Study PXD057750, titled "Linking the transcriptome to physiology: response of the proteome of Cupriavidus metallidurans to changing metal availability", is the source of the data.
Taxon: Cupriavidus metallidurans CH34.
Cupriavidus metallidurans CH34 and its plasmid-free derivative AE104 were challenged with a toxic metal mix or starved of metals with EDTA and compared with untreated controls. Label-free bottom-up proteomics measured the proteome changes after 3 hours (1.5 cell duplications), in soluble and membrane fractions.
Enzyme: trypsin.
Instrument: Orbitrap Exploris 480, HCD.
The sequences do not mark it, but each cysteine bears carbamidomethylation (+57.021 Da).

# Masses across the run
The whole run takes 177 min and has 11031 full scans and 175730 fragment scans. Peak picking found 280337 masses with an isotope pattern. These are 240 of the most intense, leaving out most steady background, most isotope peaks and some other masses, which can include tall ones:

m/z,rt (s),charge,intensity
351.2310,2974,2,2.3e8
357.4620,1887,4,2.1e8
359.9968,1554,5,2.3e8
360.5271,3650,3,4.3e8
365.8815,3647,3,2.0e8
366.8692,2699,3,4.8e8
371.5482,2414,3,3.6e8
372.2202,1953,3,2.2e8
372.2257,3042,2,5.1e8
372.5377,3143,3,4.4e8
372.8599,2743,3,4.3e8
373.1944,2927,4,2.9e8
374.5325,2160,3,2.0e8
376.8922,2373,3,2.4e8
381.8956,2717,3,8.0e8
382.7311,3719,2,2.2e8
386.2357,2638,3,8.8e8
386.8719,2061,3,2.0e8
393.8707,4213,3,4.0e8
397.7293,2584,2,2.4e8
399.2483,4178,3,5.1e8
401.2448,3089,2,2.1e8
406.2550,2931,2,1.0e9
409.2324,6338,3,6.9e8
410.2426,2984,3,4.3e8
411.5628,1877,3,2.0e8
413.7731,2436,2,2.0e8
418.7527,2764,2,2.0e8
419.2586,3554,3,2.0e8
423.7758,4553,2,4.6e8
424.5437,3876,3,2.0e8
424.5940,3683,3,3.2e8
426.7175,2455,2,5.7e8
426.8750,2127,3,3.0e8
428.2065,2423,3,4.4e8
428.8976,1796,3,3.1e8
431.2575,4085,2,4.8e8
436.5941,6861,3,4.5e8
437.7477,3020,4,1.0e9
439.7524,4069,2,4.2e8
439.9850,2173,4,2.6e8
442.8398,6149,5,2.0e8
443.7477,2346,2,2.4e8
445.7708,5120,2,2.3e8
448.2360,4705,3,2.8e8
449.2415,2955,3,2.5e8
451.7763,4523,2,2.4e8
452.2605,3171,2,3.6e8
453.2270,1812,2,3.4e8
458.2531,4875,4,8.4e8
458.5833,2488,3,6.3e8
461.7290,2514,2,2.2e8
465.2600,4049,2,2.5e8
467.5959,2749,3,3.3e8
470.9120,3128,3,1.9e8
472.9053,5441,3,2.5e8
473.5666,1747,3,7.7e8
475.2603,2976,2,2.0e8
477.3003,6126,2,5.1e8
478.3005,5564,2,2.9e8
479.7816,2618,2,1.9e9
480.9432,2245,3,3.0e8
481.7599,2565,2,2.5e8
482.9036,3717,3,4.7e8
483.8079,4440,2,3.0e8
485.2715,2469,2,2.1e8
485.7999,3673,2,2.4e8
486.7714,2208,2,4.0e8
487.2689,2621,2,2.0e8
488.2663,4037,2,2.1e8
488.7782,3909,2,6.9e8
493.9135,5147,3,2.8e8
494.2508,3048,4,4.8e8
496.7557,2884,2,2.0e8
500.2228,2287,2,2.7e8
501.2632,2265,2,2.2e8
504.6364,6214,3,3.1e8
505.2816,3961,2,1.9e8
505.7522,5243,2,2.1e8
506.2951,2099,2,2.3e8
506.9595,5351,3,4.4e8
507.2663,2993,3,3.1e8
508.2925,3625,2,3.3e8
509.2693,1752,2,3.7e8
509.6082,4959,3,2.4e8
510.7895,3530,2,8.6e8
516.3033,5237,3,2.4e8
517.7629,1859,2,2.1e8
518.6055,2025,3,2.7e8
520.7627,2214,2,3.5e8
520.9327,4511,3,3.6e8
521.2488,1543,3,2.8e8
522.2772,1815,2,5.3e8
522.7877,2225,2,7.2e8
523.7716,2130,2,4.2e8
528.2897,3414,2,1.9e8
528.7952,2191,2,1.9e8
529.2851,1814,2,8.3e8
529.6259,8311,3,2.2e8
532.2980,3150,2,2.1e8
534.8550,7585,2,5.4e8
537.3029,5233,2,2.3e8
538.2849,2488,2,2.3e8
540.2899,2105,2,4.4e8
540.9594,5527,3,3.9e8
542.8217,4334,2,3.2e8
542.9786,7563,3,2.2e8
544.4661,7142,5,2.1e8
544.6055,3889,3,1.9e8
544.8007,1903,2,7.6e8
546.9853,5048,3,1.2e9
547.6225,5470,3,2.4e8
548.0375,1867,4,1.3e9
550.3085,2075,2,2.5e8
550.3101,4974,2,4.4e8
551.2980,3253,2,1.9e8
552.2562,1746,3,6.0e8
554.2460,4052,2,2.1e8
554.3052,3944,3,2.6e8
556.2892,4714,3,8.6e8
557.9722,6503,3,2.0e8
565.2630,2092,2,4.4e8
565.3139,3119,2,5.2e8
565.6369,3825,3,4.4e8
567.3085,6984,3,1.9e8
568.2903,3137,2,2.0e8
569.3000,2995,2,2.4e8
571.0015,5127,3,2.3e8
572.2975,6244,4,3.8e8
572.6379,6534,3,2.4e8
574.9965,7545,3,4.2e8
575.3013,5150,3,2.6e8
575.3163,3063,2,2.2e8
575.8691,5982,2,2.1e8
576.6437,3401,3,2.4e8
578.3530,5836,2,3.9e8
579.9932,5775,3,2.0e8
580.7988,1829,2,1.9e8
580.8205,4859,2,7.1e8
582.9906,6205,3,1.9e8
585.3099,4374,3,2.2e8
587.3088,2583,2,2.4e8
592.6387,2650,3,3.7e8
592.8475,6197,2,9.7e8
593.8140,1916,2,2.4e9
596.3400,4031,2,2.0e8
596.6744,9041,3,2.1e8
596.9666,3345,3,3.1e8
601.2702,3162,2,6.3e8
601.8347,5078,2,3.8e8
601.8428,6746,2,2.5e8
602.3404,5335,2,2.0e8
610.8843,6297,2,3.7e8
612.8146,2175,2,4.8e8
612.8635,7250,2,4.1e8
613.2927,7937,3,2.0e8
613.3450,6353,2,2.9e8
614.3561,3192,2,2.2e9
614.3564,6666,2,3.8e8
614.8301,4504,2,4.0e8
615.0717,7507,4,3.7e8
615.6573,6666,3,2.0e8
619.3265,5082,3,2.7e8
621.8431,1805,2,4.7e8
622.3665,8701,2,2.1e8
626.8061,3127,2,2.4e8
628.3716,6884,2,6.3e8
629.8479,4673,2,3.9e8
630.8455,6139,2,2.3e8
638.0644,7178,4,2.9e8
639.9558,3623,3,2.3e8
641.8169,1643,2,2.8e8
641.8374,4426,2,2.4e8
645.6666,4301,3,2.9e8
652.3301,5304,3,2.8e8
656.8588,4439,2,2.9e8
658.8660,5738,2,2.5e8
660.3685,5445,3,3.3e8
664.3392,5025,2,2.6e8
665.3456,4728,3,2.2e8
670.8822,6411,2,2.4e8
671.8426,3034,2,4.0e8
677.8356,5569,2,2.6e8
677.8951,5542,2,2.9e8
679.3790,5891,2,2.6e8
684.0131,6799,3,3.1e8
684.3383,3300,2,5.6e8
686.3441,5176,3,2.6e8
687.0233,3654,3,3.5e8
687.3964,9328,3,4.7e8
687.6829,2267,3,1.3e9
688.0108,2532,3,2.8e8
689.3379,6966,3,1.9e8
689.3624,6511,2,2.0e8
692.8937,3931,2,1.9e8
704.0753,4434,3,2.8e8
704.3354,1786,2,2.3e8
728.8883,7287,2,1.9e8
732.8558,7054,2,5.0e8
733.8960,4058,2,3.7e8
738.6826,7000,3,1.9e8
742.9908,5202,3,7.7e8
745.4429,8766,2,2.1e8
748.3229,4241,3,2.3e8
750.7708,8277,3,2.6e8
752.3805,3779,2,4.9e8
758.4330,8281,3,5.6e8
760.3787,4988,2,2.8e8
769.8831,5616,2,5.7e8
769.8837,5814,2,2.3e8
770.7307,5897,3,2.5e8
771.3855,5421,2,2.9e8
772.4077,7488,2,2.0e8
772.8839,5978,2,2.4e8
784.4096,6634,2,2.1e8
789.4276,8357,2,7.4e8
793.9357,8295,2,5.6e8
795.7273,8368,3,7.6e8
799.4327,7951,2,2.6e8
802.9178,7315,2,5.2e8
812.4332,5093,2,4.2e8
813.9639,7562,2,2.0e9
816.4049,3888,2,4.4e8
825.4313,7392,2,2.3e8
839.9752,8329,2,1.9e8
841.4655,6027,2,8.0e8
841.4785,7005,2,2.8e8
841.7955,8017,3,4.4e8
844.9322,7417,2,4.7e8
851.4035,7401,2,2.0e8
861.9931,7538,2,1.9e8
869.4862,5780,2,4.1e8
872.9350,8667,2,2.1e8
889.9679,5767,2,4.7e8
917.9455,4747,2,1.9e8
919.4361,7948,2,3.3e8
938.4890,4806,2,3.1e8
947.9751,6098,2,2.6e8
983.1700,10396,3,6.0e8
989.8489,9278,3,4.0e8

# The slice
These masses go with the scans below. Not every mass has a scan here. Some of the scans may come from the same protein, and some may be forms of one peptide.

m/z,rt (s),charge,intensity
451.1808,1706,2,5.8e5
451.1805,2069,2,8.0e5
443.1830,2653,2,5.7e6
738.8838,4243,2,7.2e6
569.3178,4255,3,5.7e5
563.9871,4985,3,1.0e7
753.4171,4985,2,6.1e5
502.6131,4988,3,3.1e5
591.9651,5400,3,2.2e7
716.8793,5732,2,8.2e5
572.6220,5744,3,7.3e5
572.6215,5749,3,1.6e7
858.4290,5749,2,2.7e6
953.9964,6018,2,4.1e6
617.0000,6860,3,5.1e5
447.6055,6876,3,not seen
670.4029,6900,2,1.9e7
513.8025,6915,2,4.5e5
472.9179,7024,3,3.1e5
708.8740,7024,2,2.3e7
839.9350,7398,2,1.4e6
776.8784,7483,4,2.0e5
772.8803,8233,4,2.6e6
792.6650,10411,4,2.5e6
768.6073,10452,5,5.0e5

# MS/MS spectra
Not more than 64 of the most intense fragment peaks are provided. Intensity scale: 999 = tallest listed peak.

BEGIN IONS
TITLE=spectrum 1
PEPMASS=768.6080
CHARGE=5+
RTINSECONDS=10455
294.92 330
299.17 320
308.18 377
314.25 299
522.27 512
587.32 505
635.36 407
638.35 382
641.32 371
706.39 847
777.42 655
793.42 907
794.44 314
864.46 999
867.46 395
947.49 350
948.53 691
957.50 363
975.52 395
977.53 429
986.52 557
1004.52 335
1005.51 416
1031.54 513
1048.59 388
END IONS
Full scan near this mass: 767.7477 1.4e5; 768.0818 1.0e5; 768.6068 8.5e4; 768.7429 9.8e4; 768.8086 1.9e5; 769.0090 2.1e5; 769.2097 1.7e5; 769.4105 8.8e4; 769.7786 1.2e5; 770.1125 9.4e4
Peak annotations: 522.27 [y4]; 635.36 [y5 +L]; 706.39 [y6 +A]; 793.42 [y7 +S]; 864.46 [y8 +A]; 977.53 [y9 +L]; 1048.59 [y10 +A]; 975.52 [y19^2]; 1031.54 [y10-NH3]; 587.32 [internal PVATFA]
Leading candidate: GVPVATFAIGEAGAANAALHAIATLATTDDALASALEAFR, 0.60; alternatively anything else, 0.40
Source protein: N5-carboxyaminoimidazole ribonucleotide mutase (purE, Q1LR35), if the peptide is right

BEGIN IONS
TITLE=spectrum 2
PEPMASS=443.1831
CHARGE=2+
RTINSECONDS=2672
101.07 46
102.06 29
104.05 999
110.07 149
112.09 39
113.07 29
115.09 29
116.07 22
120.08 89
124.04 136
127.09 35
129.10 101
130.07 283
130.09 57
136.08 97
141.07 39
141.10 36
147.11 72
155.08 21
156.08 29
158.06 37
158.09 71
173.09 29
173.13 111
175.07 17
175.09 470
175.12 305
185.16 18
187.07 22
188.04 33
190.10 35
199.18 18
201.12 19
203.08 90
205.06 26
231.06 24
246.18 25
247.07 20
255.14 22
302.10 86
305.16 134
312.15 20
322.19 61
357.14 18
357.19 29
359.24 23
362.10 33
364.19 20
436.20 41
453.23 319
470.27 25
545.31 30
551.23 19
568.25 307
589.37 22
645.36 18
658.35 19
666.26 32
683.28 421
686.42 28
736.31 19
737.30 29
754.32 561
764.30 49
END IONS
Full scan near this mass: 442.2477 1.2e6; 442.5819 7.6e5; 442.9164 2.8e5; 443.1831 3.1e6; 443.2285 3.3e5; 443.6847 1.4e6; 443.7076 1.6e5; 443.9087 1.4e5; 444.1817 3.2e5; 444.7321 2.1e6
Peak annotations: 175.12 [y1 +R]; 322.19 [y2 +F]; 453.23 [y3 +M]; 568.25 [y4 +D]; 683.28 [y5 +D]; 754.32 [y6 +A]; 203.08 [b2 +MA]; 158.09 [y1-NH3]; 305.16 [y2-NH3]; 436.20 [y3-NH3]; 551.23 [y4-NH3]; 666.26 [y5-NH3]; 736.31 [y6-H2O]; 737.30 [y6-NH3]; 175.09 [a2]; 187.07 [internal AD]; 231.06 [internal DD]; 247.07 [internal DM]; 302.10 [internal ADD]; 362.10 [internal DDM]; 104.05 [imm. M]; 112.09 [imm. R-NH3]; 120.08 [imm. F]
Leading candidate: MADDMFR, 0.99
Source protein: N5-carboxyaminoimidazole ribonucleotide mutase (purE, Q1LR35)

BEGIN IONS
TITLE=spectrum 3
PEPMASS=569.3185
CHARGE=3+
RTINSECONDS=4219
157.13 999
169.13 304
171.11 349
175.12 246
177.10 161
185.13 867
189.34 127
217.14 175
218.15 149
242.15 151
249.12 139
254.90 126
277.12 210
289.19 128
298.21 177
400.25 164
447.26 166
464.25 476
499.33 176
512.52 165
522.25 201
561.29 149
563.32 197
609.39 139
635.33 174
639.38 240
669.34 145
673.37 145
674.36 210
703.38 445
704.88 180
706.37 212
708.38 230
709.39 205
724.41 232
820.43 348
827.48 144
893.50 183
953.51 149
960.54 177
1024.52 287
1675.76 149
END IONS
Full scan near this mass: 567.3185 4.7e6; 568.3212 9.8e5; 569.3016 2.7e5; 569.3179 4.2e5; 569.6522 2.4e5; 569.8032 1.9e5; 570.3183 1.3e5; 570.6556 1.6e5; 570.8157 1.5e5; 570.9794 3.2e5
Peak annotations: 218.15 [y2 +AK]; 289.19 [y3 +A]; 703.38 [y7]; 953.51 [y9 +HL]; 669.34 [y15^2]; 704.88 [y16^2 +A]; 185.13 [b2 +AI]; 298.21 [b3 +I]; 709.39 [b16^2]; 639.38 [y7-CH4SO]; 157.13 [a2]; 563.32 [precursor-H2O^3]; 242.15 [internal IAG]
Leading candidate: AIIAGAGGAAHLPGM(ox)IAAK, 0.90
Source protein: N5-carboxyaminoimidazole ribonucleotide mutase (purE, Q1LR35)
Likely also present: LGFEQVGLM(ox)K, 2+, precursor 569.30. Ions: 171.11 [b2]; 464.25 [y4]; 674.36 [b6]; 820.43 [y7]; 1024.52 [y9]

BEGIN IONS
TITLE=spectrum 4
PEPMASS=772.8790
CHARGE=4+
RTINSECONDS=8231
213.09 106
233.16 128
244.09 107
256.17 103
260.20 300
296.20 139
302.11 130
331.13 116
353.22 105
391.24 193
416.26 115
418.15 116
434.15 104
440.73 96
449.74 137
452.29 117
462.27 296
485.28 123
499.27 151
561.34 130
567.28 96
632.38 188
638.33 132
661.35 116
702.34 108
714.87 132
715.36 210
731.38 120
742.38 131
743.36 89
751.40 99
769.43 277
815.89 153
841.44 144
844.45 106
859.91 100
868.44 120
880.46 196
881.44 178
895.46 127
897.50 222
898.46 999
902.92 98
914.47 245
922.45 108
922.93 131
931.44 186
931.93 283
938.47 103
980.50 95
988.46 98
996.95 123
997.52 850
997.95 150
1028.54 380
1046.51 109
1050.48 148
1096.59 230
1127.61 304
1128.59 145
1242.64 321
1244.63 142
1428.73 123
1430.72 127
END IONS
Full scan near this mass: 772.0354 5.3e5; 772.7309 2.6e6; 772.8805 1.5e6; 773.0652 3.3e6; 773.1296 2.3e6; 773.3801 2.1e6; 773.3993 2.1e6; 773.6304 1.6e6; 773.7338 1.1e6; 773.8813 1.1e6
Peak annotations: 260.20 [y2 +LK]; 391.24 [y3 +M]; 462.27 [y4 +A]; 561.34 [y5 +V]; 632.38 [y6 +A]; 769.43 [y7 +H]; 897.50 [y8 +Q]; 1028.54 [y9 +M]; 1127.61 [y10 +V]; 1242.64 [y11 +D]; 1428.73 [y12 +W]; 714.87 [y12^2]; 815.89 [y14^2 +SD]; 902.92 [y16^2 +SS]; 931.44 [y17^2 +G]; 996.95 [y18^2 +M]; 1046.51 [y19^2 +V]; 331.13 [b3 +SNE]; 418.15 [b4 +S]; 742.38 [b7 +KPV]; 841.44 [b8 +V]; 898.46 [b9 +G]; 449.74 [b9^2]; 997.52 [b10 +V]; 499.27 [b10^2]; 1096.59 [b11 +V]; 922.93 [y17-NH3^2]; 988.46 [y18-NH3^2]; 880.46 [b9-H2O]; 881.44 [b9-NH3]; 440.73 [b9-H2O^2]; 980.50 [b10-NH3]; 244.09 [internal NE]; 256.17 [internal VVG]; 296.20 [internal PVV]; 302.11 [internal DW]; 353.22 [internal PVVG]; 452.29 [internal PVVGV]; 715.36 [y12^2 iso1]; 931.93 [y17^2 iso1]
Leading candidate: SNESKPVVGVVMGSSSDWDVMQHAVAMLK, 0.99
Source protein: N5-carboxyaminoimidazole ribonucleotide mutase (purE, Q1LR35)

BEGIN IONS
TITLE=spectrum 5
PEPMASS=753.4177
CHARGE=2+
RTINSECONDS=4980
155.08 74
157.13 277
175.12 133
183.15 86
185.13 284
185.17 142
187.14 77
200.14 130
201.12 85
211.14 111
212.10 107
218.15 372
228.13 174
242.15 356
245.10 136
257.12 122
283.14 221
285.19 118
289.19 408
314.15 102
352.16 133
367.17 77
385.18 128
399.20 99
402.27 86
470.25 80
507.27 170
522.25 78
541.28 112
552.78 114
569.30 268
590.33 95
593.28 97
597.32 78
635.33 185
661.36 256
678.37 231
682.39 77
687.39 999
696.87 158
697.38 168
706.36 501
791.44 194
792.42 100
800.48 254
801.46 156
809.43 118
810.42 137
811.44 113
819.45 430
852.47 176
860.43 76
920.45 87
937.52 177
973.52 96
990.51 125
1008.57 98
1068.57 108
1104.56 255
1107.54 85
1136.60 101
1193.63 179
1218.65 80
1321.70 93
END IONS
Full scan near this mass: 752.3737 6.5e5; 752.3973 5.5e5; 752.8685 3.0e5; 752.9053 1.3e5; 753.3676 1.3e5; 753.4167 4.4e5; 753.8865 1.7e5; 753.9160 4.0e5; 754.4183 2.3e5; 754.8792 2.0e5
Peak annotations: 218.15 [y2 +AK]; 289.19 [y3 +A]; 402.27 [y4 +I]; 590.33 [y6 +GM]; 687.39 [y7 +P]; 937.52 [y9 +HL]; 1008.57 [y10 +A]; 1193.63 [y13 +GGA]; 597.32 [y13^2]; 1321.70 [y15 +GA]; 661.36 [y15^2]; 696.87 [y16^2 +A]; 185.13 [b2 +IA]; 242.15 [b3 +G]; 569.30 [b8]; 706.36 [b9 +H]; 819.45 [b10 +L]; 973.52 [b12 +PG]; 1104.56 [b13 +M]; 552.78 [b13^2]; 200.14 [y2-H2O]; 201.12 [y2-NH3]; 157.13 [a2]; 678.37 [a9]; 155.08 [internal PG]; 183.15 [internal LP-CO]; 211.14 [internal LP]; 257.12 [internal AGAG]; 470.25 [internal PGMIA]; 541.28 [internal PGMIAA]; 697.38 [y16^2 iso1]
Leading candidate: IAGAGGAAHLPGMIAAK, 0.99
Source protein: N5-carboxyaminoimidazole ribonucleotide mutase (purE, Q1LR35)

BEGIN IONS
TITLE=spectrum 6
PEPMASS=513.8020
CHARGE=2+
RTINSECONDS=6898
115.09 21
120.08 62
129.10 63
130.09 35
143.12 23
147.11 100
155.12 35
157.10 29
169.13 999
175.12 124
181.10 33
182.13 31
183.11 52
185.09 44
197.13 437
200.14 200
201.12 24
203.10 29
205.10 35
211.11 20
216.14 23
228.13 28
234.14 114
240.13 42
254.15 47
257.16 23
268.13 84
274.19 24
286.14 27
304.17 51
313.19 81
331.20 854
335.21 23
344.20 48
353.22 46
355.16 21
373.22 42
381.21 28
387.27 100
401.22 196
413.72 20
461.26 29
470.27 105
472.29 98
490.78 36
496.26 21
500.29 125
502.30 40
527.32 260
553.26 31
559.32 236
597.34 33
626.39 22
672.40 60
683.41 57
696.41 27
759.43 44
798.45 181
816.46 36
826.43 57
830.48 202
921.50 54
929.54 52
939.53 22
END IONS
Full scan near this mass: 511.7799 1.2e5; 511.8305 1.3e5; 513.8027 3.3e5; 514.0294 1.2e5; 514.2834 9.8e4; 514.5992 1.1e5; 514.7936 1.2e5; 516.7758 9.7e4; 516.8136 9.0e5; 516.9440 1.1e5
Peak annotations: 147.11 [y1 +K]; 234.14 [y2 +S]; 331.20 [y3 +P]; 527.32 [y5 +PV]; 626.39 [y6 +V]; 683.41 [y7 +G]; 830.48 [y8 +F]; 929.54 [y9 +V]; 197.13 [b2 +PV]; 344.20 [b3 +F]; 401.22 [b4 +G]; 500.29 [b5 +V]; 597.34 [b6 +P]; 696.41 [b7 +V]; 129.10 [y1-H2O]; 130.09 [y1-NH3]; 216.14 [y2-H2O]; 313.19 [y3-H2O]; 169.13 [a2]; 373.22 [a4]; 472.29 [a5]; 157.10 [internal GV]; 185.09 [internal PS]; 205.10 [internal FG]; 254.15 [internal GVP]; 304.17 [internal VFG]; 353.22 [internal GVPV]; 381.21 [internal PVPS]; 120.08 [imm. F]
Leading candidate: PVFGVPVPSK, 0.99
Source protein: N5-carboxyaminoimidazole ribonucleotide mutase (purE, Q1LR35)

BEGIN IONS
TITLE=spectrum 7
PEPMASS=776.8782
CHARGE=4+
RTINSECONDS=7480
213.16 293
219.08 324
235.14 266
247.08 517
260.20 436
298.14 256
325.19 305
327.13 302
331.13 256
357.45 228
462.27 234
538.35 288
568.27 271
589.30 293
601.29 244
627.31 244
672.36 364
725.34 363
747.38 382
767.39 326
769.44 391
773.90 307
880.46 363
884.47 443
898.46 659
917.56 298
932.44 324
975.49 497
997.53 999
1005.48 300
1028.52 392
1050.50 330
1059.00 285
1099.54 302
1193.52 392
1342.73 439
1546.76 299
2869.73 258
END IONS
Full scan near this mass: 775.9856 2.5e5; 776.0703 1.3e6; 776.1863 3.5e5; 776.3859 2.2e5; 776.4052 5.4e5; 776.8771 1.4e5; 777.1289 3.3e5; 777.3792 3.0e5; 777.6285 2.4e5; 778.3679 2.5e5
Relative to scan 4, this peptide measures about 16.00 Da heavier. Recurring here: scan 4's b3, b9, b10, y2, y4, y7 and y9.
Peak annotations: 260.20 [y2 +LK]; 462.27 [y4 +AM]; 769.44 [y7 +HAV]; 1028.52 [y9 +MQ]; 331.13 [b3 +SNE]; 898.46 [b9]; 997.53 [b10 +V]; 725.34 [b7-NH3]; 880.46 [b9-H2O]
Leading candidate: SNESKPVVGVVM(ox)GSSSDWDVMQHAVAMLK, 0.85; alternatively anything else, 0.15
Source protein: N5-carboxyaminoimidazole ribonucleotide mutase (purE, Q1LR35)

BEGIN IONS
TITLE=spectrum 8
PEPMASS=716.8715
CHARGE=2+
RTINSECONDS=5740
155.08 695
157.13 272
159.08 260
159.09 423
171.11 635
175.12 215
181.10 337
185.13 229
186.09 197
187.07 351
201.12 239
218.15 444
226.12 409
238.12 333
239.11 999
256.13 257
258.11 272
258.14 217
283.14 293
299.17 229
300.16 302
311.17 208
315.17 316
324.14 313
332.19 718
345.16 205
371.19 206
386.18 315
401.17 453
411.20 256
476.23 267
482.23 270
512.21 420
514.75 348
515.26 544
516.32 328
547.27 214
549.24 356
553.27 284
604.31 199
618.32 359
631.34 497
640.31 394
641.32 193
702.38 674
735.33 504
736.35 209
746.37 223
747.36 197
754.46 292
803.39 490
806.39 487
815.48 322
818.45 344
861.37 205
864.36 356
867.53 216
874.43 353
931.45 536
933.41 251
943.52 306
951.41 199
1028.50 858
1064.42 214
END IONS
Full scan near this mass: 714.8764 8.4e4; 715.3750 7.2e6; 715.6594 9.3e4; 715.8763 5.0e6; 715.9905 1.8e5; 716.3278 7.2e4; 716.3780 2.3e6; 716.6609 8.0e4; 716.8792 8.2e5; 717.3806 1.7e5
Peak annotations: 618.32 [y5]; 818.45 [y7 +SI]; 187.07 [b2 +GE]; 867.53 [y8-CH4SO]; 159.08 [a2]
Leading candidate: GEDSLLSIVQM(ox)PK, 0.90
Source protein: N5-carboxyaminoimidazole ribonucleotide mutase (purE, Q1LR35)
Likely also present: FGVSAAAMAVAAAPGAGGAAAAEEK, 3+, precursor 716.03. Ions: 476.23 [y4]; 547.27 [y5]; 604.31 [b7]; 803.39 [y9]; 806.39 [b9]; 874.43 [y10]; 931.45 [y11]; 1028.50 [y12]

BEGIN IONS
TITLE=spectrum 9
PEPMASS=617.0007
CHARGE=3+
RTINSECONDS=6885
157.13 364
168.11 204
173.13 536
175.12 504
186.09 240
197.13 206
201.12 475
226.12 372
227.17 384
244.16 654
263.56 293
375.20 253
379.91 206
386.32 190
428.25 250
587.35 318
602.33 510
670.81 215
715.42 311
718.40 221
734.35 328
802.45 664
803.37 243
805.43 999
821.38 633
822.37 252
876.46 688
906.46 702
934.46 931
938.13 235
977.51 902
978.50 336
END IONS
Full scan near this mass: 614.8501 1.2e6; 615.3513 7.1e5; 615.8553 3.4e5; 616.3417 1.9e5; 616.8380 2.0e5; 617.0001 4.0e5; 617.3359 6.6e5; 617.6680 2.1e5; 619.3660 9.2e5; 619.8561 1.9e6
Peak annotations: 244.16 [y2 +PK]; 375.20 [y3 +M]; 602.33 [y5 +VQ]; 715.42 [y6 +I]; 802.45 [y7 +S]; 734.35 [b6]; 821.38 [b7 +S]; 934.46 [b8 +L]; 803.37 [b7-H2O]; 906.46 [a8]
Leading candidate: YLRGEDSLLSIVQMPK, 0.99
Source protein: N5-carboxyaminoimidazole ribonucleotide mutase (purE, Q1LR35)

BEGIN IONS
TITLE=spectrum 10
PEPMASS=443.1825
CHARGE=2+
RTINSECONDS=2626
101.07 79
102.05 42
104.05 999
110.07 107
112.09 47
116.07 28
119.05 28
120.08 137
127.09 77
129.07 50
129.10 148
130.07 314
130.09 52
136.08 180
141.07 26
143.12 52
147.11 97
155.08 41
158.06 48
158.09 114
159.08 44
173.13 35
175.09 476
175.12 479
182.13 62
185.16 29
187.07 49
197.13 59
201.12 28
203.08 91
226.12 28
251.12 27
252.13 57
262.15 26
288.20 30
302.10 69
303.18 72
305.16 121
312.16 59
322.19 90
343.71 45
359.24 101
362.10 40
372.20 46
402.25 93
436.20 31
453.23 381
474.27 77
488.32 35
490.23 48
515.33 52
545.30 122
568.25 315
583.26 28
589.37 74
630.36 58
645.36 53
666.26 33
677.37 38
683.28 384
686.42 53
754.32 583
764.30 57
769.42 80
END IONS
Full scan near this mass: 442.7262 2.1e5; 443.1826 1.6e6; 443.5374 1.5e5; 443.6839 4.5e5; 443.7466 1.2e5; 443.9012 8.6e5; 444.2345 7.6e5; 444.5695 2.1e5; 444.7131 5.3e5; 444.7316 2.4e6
The same precursor as scan 2. The peaks in common include scan 2's b2, y1, y2, y3, y4, y5 and y6.
Peak annotations: 175.12 [y1 +R]; 322.19 [y2 +F]; 453.23 [y3 +M]; 568.25 [y4 +D]; 683.28 [y5 +D]; 754.32 [y6 +A]; 203.08 [b2 +MA]; 158.09 [y1-NH3]; 305.16 [y2-NH3]; 436.20 [y3-NH3]; 175.09 [a2]; 159.08 [internal AD-CO]; 187.07 [internal AD]; 302.10 [internal ADD]; 362.10 [internal DDM]; 104.05 [imm. M]; 112.09 [imm. R-NH3]; 120.08 [imm. F]
Leading candidate: MADDMFR, 0.99
Source protein: N5-carboxyaminoimidazole ribonucleotide mutase (purE, Q1LR35)

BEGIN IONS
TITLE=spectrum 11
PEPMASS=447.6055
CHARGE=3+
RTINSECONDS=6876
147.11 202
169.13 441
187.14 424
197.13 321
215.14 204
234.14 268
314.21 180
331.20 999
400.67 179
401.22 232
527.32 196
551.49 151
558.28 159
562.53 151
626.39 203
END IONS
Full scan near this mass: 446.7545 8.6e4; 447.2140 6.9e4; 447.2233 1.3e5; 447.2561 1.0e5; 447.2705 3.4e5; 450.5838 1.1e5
Peak annotations: 147.11 [y1 +K]; 234.14 [y2 +S]; 331.20 [y3 +P]; 527.32 [y5 +PV]; 626.39 [y6 +V]; 215.14 [b2 +TI]; 314.21 [b3 +V]; 197.13 [b2-H2O]; 187.14 [a2]; 401.22 [internal PVFG]
Leading candidate: TIVPVFGVPVPSK at M+1, 0.99
Source protein: N5-carboxyaminoimidazole ribonucleotide mutase (purE, Q1LR35)

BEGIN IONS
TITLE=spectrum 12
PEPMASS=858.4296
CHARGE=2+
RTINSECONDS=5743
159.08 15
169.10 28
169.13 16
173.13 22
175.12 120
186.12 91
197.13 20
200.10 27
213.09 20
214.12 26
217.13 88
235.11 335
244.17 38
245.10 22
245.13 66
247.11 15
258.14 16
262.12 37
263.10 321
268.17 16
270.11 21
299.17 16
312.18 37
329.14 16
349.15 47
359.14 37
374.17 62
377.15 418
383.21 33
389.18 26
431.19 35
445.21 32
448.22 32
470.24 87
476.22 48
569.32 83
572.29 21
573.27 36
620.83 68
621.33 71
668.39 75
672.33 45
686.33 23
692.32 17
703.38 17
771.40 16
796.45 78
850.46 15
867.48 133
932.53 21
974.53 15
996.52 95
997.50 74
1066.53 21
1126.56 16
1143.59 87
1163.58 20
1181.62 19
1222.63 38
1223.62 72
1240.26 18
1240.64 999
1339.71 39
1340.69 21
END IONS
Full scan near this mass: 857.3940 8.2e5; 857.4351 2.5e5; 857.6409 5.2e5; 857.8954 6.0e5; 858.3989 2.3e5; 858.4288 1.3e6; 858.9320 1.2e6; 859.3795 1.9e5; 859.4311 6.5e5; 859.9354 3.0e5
Peak annotations: 175.12 [y1 +R]; 312.18 [y2 +H]; 383.21 [y3 +A]; 470.24 [y4 +S]; 569.32 [y5 +V]; 668.39 [y6 +V]; 796.45 [y7 +Q]; 867.48 [y8 +A]; 996.52 [y9 +E]; 1143.59 [y10 +F]; 572.29 [y10^2]; 1240.64 [y11 +P]; 620.83 [y11^2]; 1339.71 [y12 +V]; 263.10 [b2 +DF]; 377.15 [b3 +N]; 476.22 [b4 +V]; 573.27 [b5 +P]; 850.46 [y8-NH3]; 1126.56 [y10-NH3]; 1222.63 [y11-H2O]; 1223.62 [y11-NH3]; 359.14 [b3-H2O]; 235.11 [a2]; 349.15 [a3]; 448.22 [a4]; 159.08 [internal SA]; 169.13 [internal VP-CO]; 186.12 [internal NV-CO]; 197.13 [internal VP]; 200.10 [internal AQ]; 214.12 [internal NV]; 217.13 [internal PF-CO]; 245.13 [internal PF]; 258.14 [internal VSA]; 262.12 [internal FN]; 299.17 [internal AQV]; 329.14 [internal EAQ]; 374.17 [internal PFE]; 445.21 [internal PFEA]; 621.33 [y11^2 iso1]
Leading candidate: DFNVPFEAQVVSAHR, 0.99
Source protein: N5-carboxyaminoimidazole ribonucleotide mutase (purE, Q1LR35)

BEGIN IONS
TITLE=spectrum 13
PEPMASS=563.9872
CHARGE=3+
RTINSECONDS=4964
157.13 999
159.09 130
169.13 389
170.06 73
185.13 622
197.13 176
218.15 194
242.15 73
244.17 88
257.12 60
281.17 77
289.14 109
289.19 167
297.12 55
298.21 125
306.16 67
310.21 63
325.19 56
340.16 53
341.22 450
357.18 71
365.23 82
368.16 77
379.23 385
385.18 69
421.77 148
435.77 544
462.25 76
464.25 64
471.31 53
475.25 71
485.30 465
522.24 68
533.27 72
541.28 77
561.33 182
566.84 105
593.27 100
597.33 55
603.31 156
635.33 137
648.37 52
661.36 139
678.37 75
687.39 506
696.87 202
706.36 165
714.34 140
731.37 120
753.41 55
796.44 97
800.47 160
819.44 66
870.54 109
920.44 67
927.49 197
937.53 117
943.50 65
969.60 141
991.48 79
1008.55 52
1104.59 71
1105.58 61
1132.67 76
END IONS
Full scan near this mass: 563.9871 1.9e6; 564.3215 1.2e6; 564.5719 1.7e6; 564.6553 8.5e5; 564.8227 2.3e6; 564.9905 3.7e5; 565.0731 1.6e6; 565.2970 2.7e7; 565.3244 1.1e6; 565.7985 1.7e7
Relative to scan 3, the neutral mass is about 15.99 Da lighter. Recurring here: that scan's b2, b3, y2 and y3. Moved by the same mass, divided by the ion's charge: scan 3's y7 to 687.39, y9 to 937.53, y16^2 to 696.87.
Peak annotations: 218.15 [y2 +AK]; 289.19 [y3 +A]; 687.39 [y7]; 800.47 [y8 +L]; 937.53 [y9 +H]; 1008.55 [y10 +A]; 597.33 [y13^2 +GGA]; 661.36 [y15^2 +GA]; 696.87 [y16^2 +A]; 185.13 [b2 +AI]; 298.21 [b3 +I]; 753.41 [b10]; 157.13 [a2]; 242.15 [internal IAG]; 257.12 [internal AGAG]; 541.28 [internal PGMIAA]
Leading candidate: AIIAGAGGAAHLPGMIAAK, 0.99
Source protein: N5-carboxyaminoimidazole ribonucleotide mutase (purE, Q1LR35)

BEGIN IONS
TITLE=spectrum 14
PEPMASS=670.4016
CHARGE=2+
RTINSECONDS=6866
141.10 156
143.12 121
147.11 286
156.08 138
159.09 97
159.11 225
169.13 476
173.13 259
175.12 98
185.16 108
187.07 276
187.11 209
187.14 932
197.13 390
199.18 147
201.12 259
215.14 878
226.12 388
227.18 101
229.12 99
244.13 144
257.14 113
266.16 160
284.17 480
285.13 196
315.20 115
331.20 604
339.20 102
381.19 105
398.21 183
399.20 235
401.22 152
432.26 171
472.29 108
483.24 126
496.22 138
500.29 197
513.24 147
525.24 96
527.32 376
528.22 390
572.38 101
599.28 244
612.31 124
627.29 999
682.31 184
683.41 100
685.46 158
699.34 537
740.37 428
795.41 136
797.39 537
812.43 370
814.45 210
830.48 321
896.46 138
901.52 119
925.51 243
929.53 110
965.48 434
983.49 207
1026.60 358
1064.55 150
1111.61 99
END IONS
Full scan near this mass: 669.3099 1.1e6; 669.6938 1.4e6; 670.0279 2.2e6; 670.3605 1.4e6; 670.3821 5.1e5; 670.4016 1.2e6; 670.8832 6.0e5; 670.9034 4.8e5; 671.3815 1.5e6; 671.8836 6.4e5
Compared with scan 6, the neutral mass is about 313.20 Da heavier. Shared peaks include that scan's y1, y3, y5, y7 and y8.
Peak annotations: 147.11 [y1 +K]; 331.20 [y3 +PS]; 527.32 [y5 +PV]; 683.41 [y7 +GV]; 830.48 [y8 +F]; 1026.60 [y10 +PV]; 215.14 [b2 +TI]; 197.13 [b2-H2O]; 187.14 [a2]; 401.22 [internal PVFG]
Leading candidate: TIVPVFGVPVPSK, 0.99
Source protein: N5-carboxyaminoimidazole ribonucleotide mutase (purE, Q1LR35)
Likely also present: HFDQVIGVSVLLSVDNHK, 3+, precursor 669.69. Ions: 284.17 [y2]; 285.13 [b2]; 398.21 [y3]; 513.24 [y4]; 528.22 [b4]; 612.31 [y5]; 627.29 [b5]; 699.34 [y6]; 740.37 [b6]; 797.39 [b7]; 812.43 [y7]; 896.46 [b8]; 925.51 [y8]; 983.49 [b9]; 1111.61 [y10]

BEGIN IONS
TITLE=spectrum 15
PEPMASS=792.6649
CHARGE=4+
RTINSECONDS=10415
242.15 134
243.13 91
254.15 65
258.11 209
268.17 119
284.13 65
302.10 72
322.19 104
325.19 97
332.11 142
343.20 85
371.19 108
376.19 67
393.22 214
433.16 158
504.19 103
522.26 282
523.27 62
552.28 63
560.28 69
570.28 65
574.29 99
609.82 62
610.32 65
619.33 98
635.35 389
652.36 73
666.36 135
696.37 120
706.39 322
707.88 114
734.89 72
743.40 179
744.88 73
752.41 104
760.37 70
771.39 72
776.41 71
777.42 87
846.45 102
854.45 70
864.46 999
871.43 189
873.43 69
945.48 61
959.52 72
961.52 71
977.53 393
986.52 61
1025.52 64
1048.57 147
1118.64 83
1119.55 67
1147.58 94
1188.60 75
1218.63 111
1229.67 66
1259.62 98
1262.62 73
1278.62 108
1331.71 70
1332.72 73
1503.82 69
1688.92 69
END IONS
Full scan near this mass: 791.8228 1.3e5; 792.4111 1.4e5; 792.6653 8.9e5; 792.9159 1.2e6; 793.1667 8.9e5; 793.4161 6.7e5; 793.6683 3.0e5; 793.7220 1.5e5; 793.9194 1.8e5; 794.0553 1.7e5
Peak annotations: 322.19 [y2 +FR]; 393.22 [y3 +A]; 522.26 [y4 +E]; 635.35 [y5 +L]; 706.39 [y6 +A]; 864.46 [y8 +AS]; 977.53 [y9 +L]; 1048.57 [y10 +A]; 1278.62 [y12 +DD]; 242.15 [b3 +AIG]; 371.19 [b4 +E]; 570.28 [b7 +AGA]; 1147.58 [b13]; 574.29 [b13^2]; 1218.63 [b14 +A]; 609.82 [b14^2]; 1331.71 [b15 +I]; 666.36 [b15^2]; 752.41 [b17^2 +AT]; 376.19 [y3-NH3]; 776.41 [y7-NH3]; 846.45 [y8-H2O]; 959.52 [y9-H2O]; 552.28 [b7-H2O]; 743.40 [b17-H2O^2]; 343.20 [a4]; 243.13 [internal LE]; 258.11 [internal GEA]; 302.10 [internal DDA]; 332.11 [internal TDD]; 433.16 [internal TTDD]; 610.32 [b14^2 iso1]; 1332.72 [b15 iso1]
Leading candidate: AIGEAGAANAALHAIATLATTDDALASALEAFR, 0.98
Source protein: N5-carboxyaminoimidazole ribonucleotide mutase (purE, Q1LR35)

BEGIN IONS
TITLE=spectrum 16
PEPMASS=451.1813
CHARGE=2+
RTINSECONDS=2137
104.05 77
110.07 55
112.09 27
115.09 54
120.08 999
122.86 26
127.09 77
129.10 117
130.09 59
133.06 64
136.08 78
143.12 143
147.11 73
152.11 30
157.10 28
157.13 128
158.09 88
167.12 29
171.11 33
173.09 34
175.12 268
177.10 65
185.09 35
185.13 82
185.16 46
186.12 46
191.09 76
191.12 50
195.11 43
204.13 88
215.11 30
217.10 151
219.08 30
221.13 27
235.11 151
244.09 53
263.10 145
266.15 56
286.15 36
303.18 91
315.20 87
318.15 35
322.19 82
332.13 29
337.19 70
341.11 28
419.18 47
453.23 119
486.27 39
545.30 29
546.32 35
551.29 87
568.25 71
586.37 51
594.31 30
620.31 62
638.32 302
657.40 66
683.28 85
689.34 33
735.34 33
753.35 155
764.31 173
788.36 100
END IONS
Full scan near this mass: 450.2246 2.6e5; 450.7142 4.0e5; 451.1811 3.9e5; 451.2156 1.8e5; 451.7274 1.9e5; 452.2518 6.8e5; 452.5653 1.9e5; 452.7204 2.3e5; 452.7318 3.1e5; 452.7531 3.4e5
Against scan 2, the neutral mass is about 16.00 Da heavier. Shared peaks include that scan's y1, y2, y3, y4 and y5. Moved by the same mass: that scan's b2 to 219.08.
Peak annotations: 175.12 [y1 +R]; 322.19 [y2 +F]; 453.23 [y3 +M]; 568.25 [y4 +D]; 683.28 [y5 +D]; 219.08 [b2 +M(ox)A]; 158.09 [y1-NH3]; 191.09 [a2]; 419.18 [precursor-CH4SO^2]; 104.05 [imm. M]; 112.09 [imm. R-NH3]; 120.08 [imm. F]
Leading candidate: M(ox)ADDMFR, 0.99
Source protein: N5-carboxyaminoimidazole ribonucleotide mutase (purE, Q1LR35)

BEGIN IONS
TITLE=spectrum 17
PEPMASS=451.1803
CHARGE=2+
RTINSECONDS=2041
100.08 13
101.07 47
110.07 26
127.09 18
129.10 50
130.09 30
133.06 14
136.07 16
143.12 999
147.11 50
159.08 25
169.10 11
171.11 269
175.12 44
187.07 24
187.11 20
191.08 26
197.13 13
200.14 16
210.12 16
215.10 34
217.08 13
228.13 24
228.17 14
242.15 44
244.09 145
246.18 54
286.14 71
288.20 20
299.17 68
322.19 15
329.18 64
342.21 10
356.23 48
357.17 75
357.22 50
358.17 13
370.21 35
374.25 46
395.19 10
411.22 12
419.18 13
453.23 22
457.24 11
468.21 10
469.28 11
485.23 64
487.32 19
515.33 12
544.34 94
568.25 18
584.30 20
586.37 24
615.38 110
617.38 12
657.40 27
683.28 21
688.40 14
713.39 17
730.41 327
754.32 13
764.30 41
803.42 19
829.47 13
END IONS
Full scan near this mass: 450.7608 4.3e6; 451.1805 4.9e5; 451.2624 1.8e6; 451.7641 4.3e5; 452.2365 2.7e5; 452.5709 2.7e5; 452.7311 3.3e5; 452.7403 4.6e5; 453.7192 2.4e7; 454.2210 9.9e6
Same precursor as scan 16, but 2 min earlier. Shared peaks include that scan's y1, y2, y3, y4 and y5.
Peak annotations: 175.12 [y1 +R]; 322.19 [y2 +F]; 453.23 [y3 +M]; 568.25 [y4 +D]; 683.28 [y5 +D]; 754.32 [y6 +A]; 191.08 [a2]; 419.18 [precursor-CH4SO^2]
Leading candidate: M(ox)ADDMFR, 0.90
Source protein: N5-carboxyaminoimidazole ribonucleotide mutase (purE, Q1LR35)

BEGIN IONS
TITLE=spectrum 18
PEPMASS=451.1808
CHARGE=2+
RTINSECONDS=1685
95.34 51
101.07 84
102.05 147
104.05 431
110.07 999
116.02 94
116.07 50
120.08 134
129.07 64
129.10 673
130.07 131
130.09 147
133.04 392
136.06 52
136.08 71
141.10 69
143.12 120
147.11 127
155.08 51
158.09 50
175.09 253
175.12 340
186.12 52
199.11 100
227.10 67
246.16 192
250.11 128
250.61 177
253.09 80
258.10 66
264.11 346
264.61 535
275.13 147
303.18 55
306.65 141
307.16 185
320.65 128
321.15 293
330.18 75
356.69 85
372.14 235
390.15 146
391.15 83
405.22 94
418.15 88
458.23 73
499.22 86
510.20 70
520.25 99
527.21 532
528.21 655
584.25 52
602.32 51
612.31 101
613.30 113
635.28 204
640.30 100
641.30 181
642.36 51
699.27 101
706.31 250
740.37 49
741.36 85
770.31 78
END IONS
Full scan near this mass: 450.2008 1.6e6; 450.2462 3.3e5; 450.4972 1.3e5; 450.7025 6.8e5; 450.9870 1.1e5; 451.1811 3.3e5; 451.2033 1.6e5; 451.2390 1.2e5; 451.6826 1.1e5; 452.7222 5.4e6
Against scan 2, the neutral mass is about 16.00 Da heavier. Shared peaks include that scan's y1. Shifted by that mass: that scan's y4 to 584.25, y5 to 699.27, y6 to 770.31.
Peak annotations: 175.12 [y1 +R]; 584.25 [y4 +DM(ox)F]; 699.27 [y5 +D]; 770.31 [y6 +A]; 158.09 [y1-NH3]; 405.22 [y3-CH4SO]; 520.25 [y4-CH4SO]; 635.28 [y5-CH4SO]; 706.31 [y6-CH4SO]; 175.09 [a2]; 104.05 [imm. M]; 120.08 [imm. F]
Leading candidate: MADDM(ox)FR, 0.90
Source protein: N5-carboxyaminoimidazole ribonucleotide mutase (purE, Q1LR35)

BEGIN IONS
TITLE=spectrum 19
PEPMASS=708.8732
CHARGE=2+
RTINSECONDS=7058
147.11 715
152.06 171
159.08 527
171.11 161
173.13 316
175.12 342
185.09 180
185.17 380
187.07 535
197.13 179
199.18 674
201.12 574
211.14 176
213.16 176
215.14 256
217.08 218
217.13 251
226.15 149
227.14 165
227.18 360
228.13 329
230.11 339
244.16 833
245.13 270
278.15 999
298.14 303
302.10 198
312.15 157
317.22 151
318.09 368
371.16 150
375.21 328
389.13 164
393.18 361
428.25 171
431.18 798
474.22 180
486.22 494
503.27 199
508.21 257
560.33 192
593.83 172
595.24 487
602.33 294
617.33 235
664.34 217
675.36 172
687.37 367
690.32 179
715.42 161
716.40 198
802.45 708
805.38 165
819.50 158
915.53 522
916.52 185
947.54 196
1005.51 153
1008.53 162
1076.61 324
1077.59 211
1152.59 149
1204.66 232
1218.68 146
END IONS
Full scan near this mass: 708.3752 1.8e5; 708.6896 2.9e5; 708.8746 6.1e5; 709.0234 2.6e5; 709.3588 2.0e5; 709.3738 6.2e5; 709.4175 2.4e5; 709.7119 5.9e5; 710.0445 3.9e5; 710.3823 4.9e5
Relative to scan 8, the neutral mass is about 16.00 Da lighter. The peaks in common include scan 8's b2. Moved by the same mass: scan 8's y5 to 602.33, y7 to 802.45.
Peak annotations: 147.11 [y1 +K]; 244.16 [y2 +P]; 375.21 [y3 +M]; 503.27 [y4 +Q]; 602.33 [y5 +V]; 715.42 [y6 +I]; 802.45 [y7 +S]; 915.53 [y8 +L]; 187.07 [b2 +GE]; 302.10 [b3 +D]; 389.13 [b4 +S]; 226.15 [y2-H2O]; 159.08 [a2]; 428.25 [internal SIVQ]
Leading candidate: GEDSLLSIVQMPK, 0.99
Source protein: N5-carboxyaminoimidazole ribonucleotide mutase (purE, Q1LR35)

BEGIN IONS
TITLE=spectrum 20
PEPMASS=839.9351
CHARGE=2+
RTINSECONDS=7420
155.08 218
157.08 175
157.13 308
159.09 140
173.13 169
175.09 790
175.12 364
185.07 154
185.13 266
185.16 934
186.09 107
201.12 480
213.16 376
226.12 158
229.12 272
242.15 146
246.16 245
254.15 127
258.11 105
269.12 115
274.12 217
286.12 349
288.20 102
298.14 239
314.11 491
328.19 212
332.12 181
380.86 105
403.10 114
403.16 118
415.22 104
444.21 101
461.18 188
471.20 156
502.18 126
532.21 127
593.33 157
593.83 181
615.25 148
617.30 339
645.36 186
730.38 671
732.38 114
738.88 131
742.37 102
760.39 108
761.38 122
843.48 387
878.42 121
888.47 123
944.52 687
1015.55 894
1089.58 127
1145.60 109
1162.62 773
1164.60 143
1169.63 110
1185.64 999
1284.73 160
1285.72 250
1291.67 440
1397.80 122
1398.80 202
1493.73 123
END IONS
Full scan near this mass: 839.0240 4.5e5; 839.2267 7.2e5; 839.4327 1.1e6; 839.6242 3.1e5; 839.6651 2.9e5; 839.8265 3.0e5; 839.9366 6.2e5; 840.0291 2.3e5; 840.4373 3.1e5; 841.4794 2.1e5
Peak annotations: none made
Leading candidate: no reliable match

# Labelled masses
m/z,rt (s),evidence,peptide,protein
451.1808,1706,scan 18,MADDM(ox)FR,purE
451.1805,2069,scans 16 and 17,M(ox)ADDMFR,purE
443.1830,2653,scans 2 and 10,MADDMFR,purE
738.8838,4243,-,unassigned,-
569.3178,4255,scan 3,AIIAGAGGAAHLPGM(ox)IAAK,purE
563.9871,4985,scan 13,AIIAGAGGAAHLPGMIAAK,purE
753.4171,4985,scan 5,IAGAGGAAHLPGMIAAK,purE
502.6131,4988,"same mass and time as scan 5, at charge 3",IAGAGGAAHLPGMIAAK,purE
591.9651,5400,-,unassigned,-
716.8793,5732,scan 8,GEDSLLSIVQM(ox)PK,purE
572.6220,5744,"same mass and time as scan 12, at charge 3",DFNVPFEAQVVSAHR,purE
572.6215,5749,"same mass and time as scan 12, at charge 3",DFNVPFEAQVVSAHR,purE
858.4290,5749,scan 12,DFNVPFEAQVVSAHR,purE
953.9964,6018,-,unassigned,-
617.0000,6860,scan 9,YLRGEDSLLSIVQMPK,purE
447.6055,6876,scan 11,TIVPVFGVPVPSK at M+1,purE
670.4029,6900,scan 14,TIVPVFGVPVPSK,purE
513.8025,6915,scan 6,PVFGVPVPSK,purE
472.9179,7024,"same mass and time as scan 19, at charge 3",GEDSLLSIVQMPK,purE
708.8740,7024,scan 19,GEDSLLSIVQMPK,purE
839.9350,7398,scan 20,unassigned,-
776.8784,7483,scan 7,SNESKPVVGVVM(ox)GSSSDWDVMQHAVAMLK,purE
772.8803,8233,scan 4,SNESKPVVGVVMGSSSDWDVMQHAVAMLK,purE
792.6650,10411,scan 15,AIGEAGAANAALHAIATLATTDDALASALEAFR,purE
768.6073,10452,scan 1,GVPVATFAIGEAGAANAALHAIATLATTDDALASALEAFR (uncertain),"purE, if the peptide is right"

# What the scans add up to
- Scans 2, 3, 4, 5, 6, 7, 8, 9, 10, 11, 12, 13, 14, 15, 16, 17, 18 and 19: 10 peptides of N5-carboxyaminoimidazole ribonucleotide mutase (purE, Q1LR35). These scans cover residues 2-52, 64-111 and 119-151 of its 165 residues. Scan 1 may belong here too.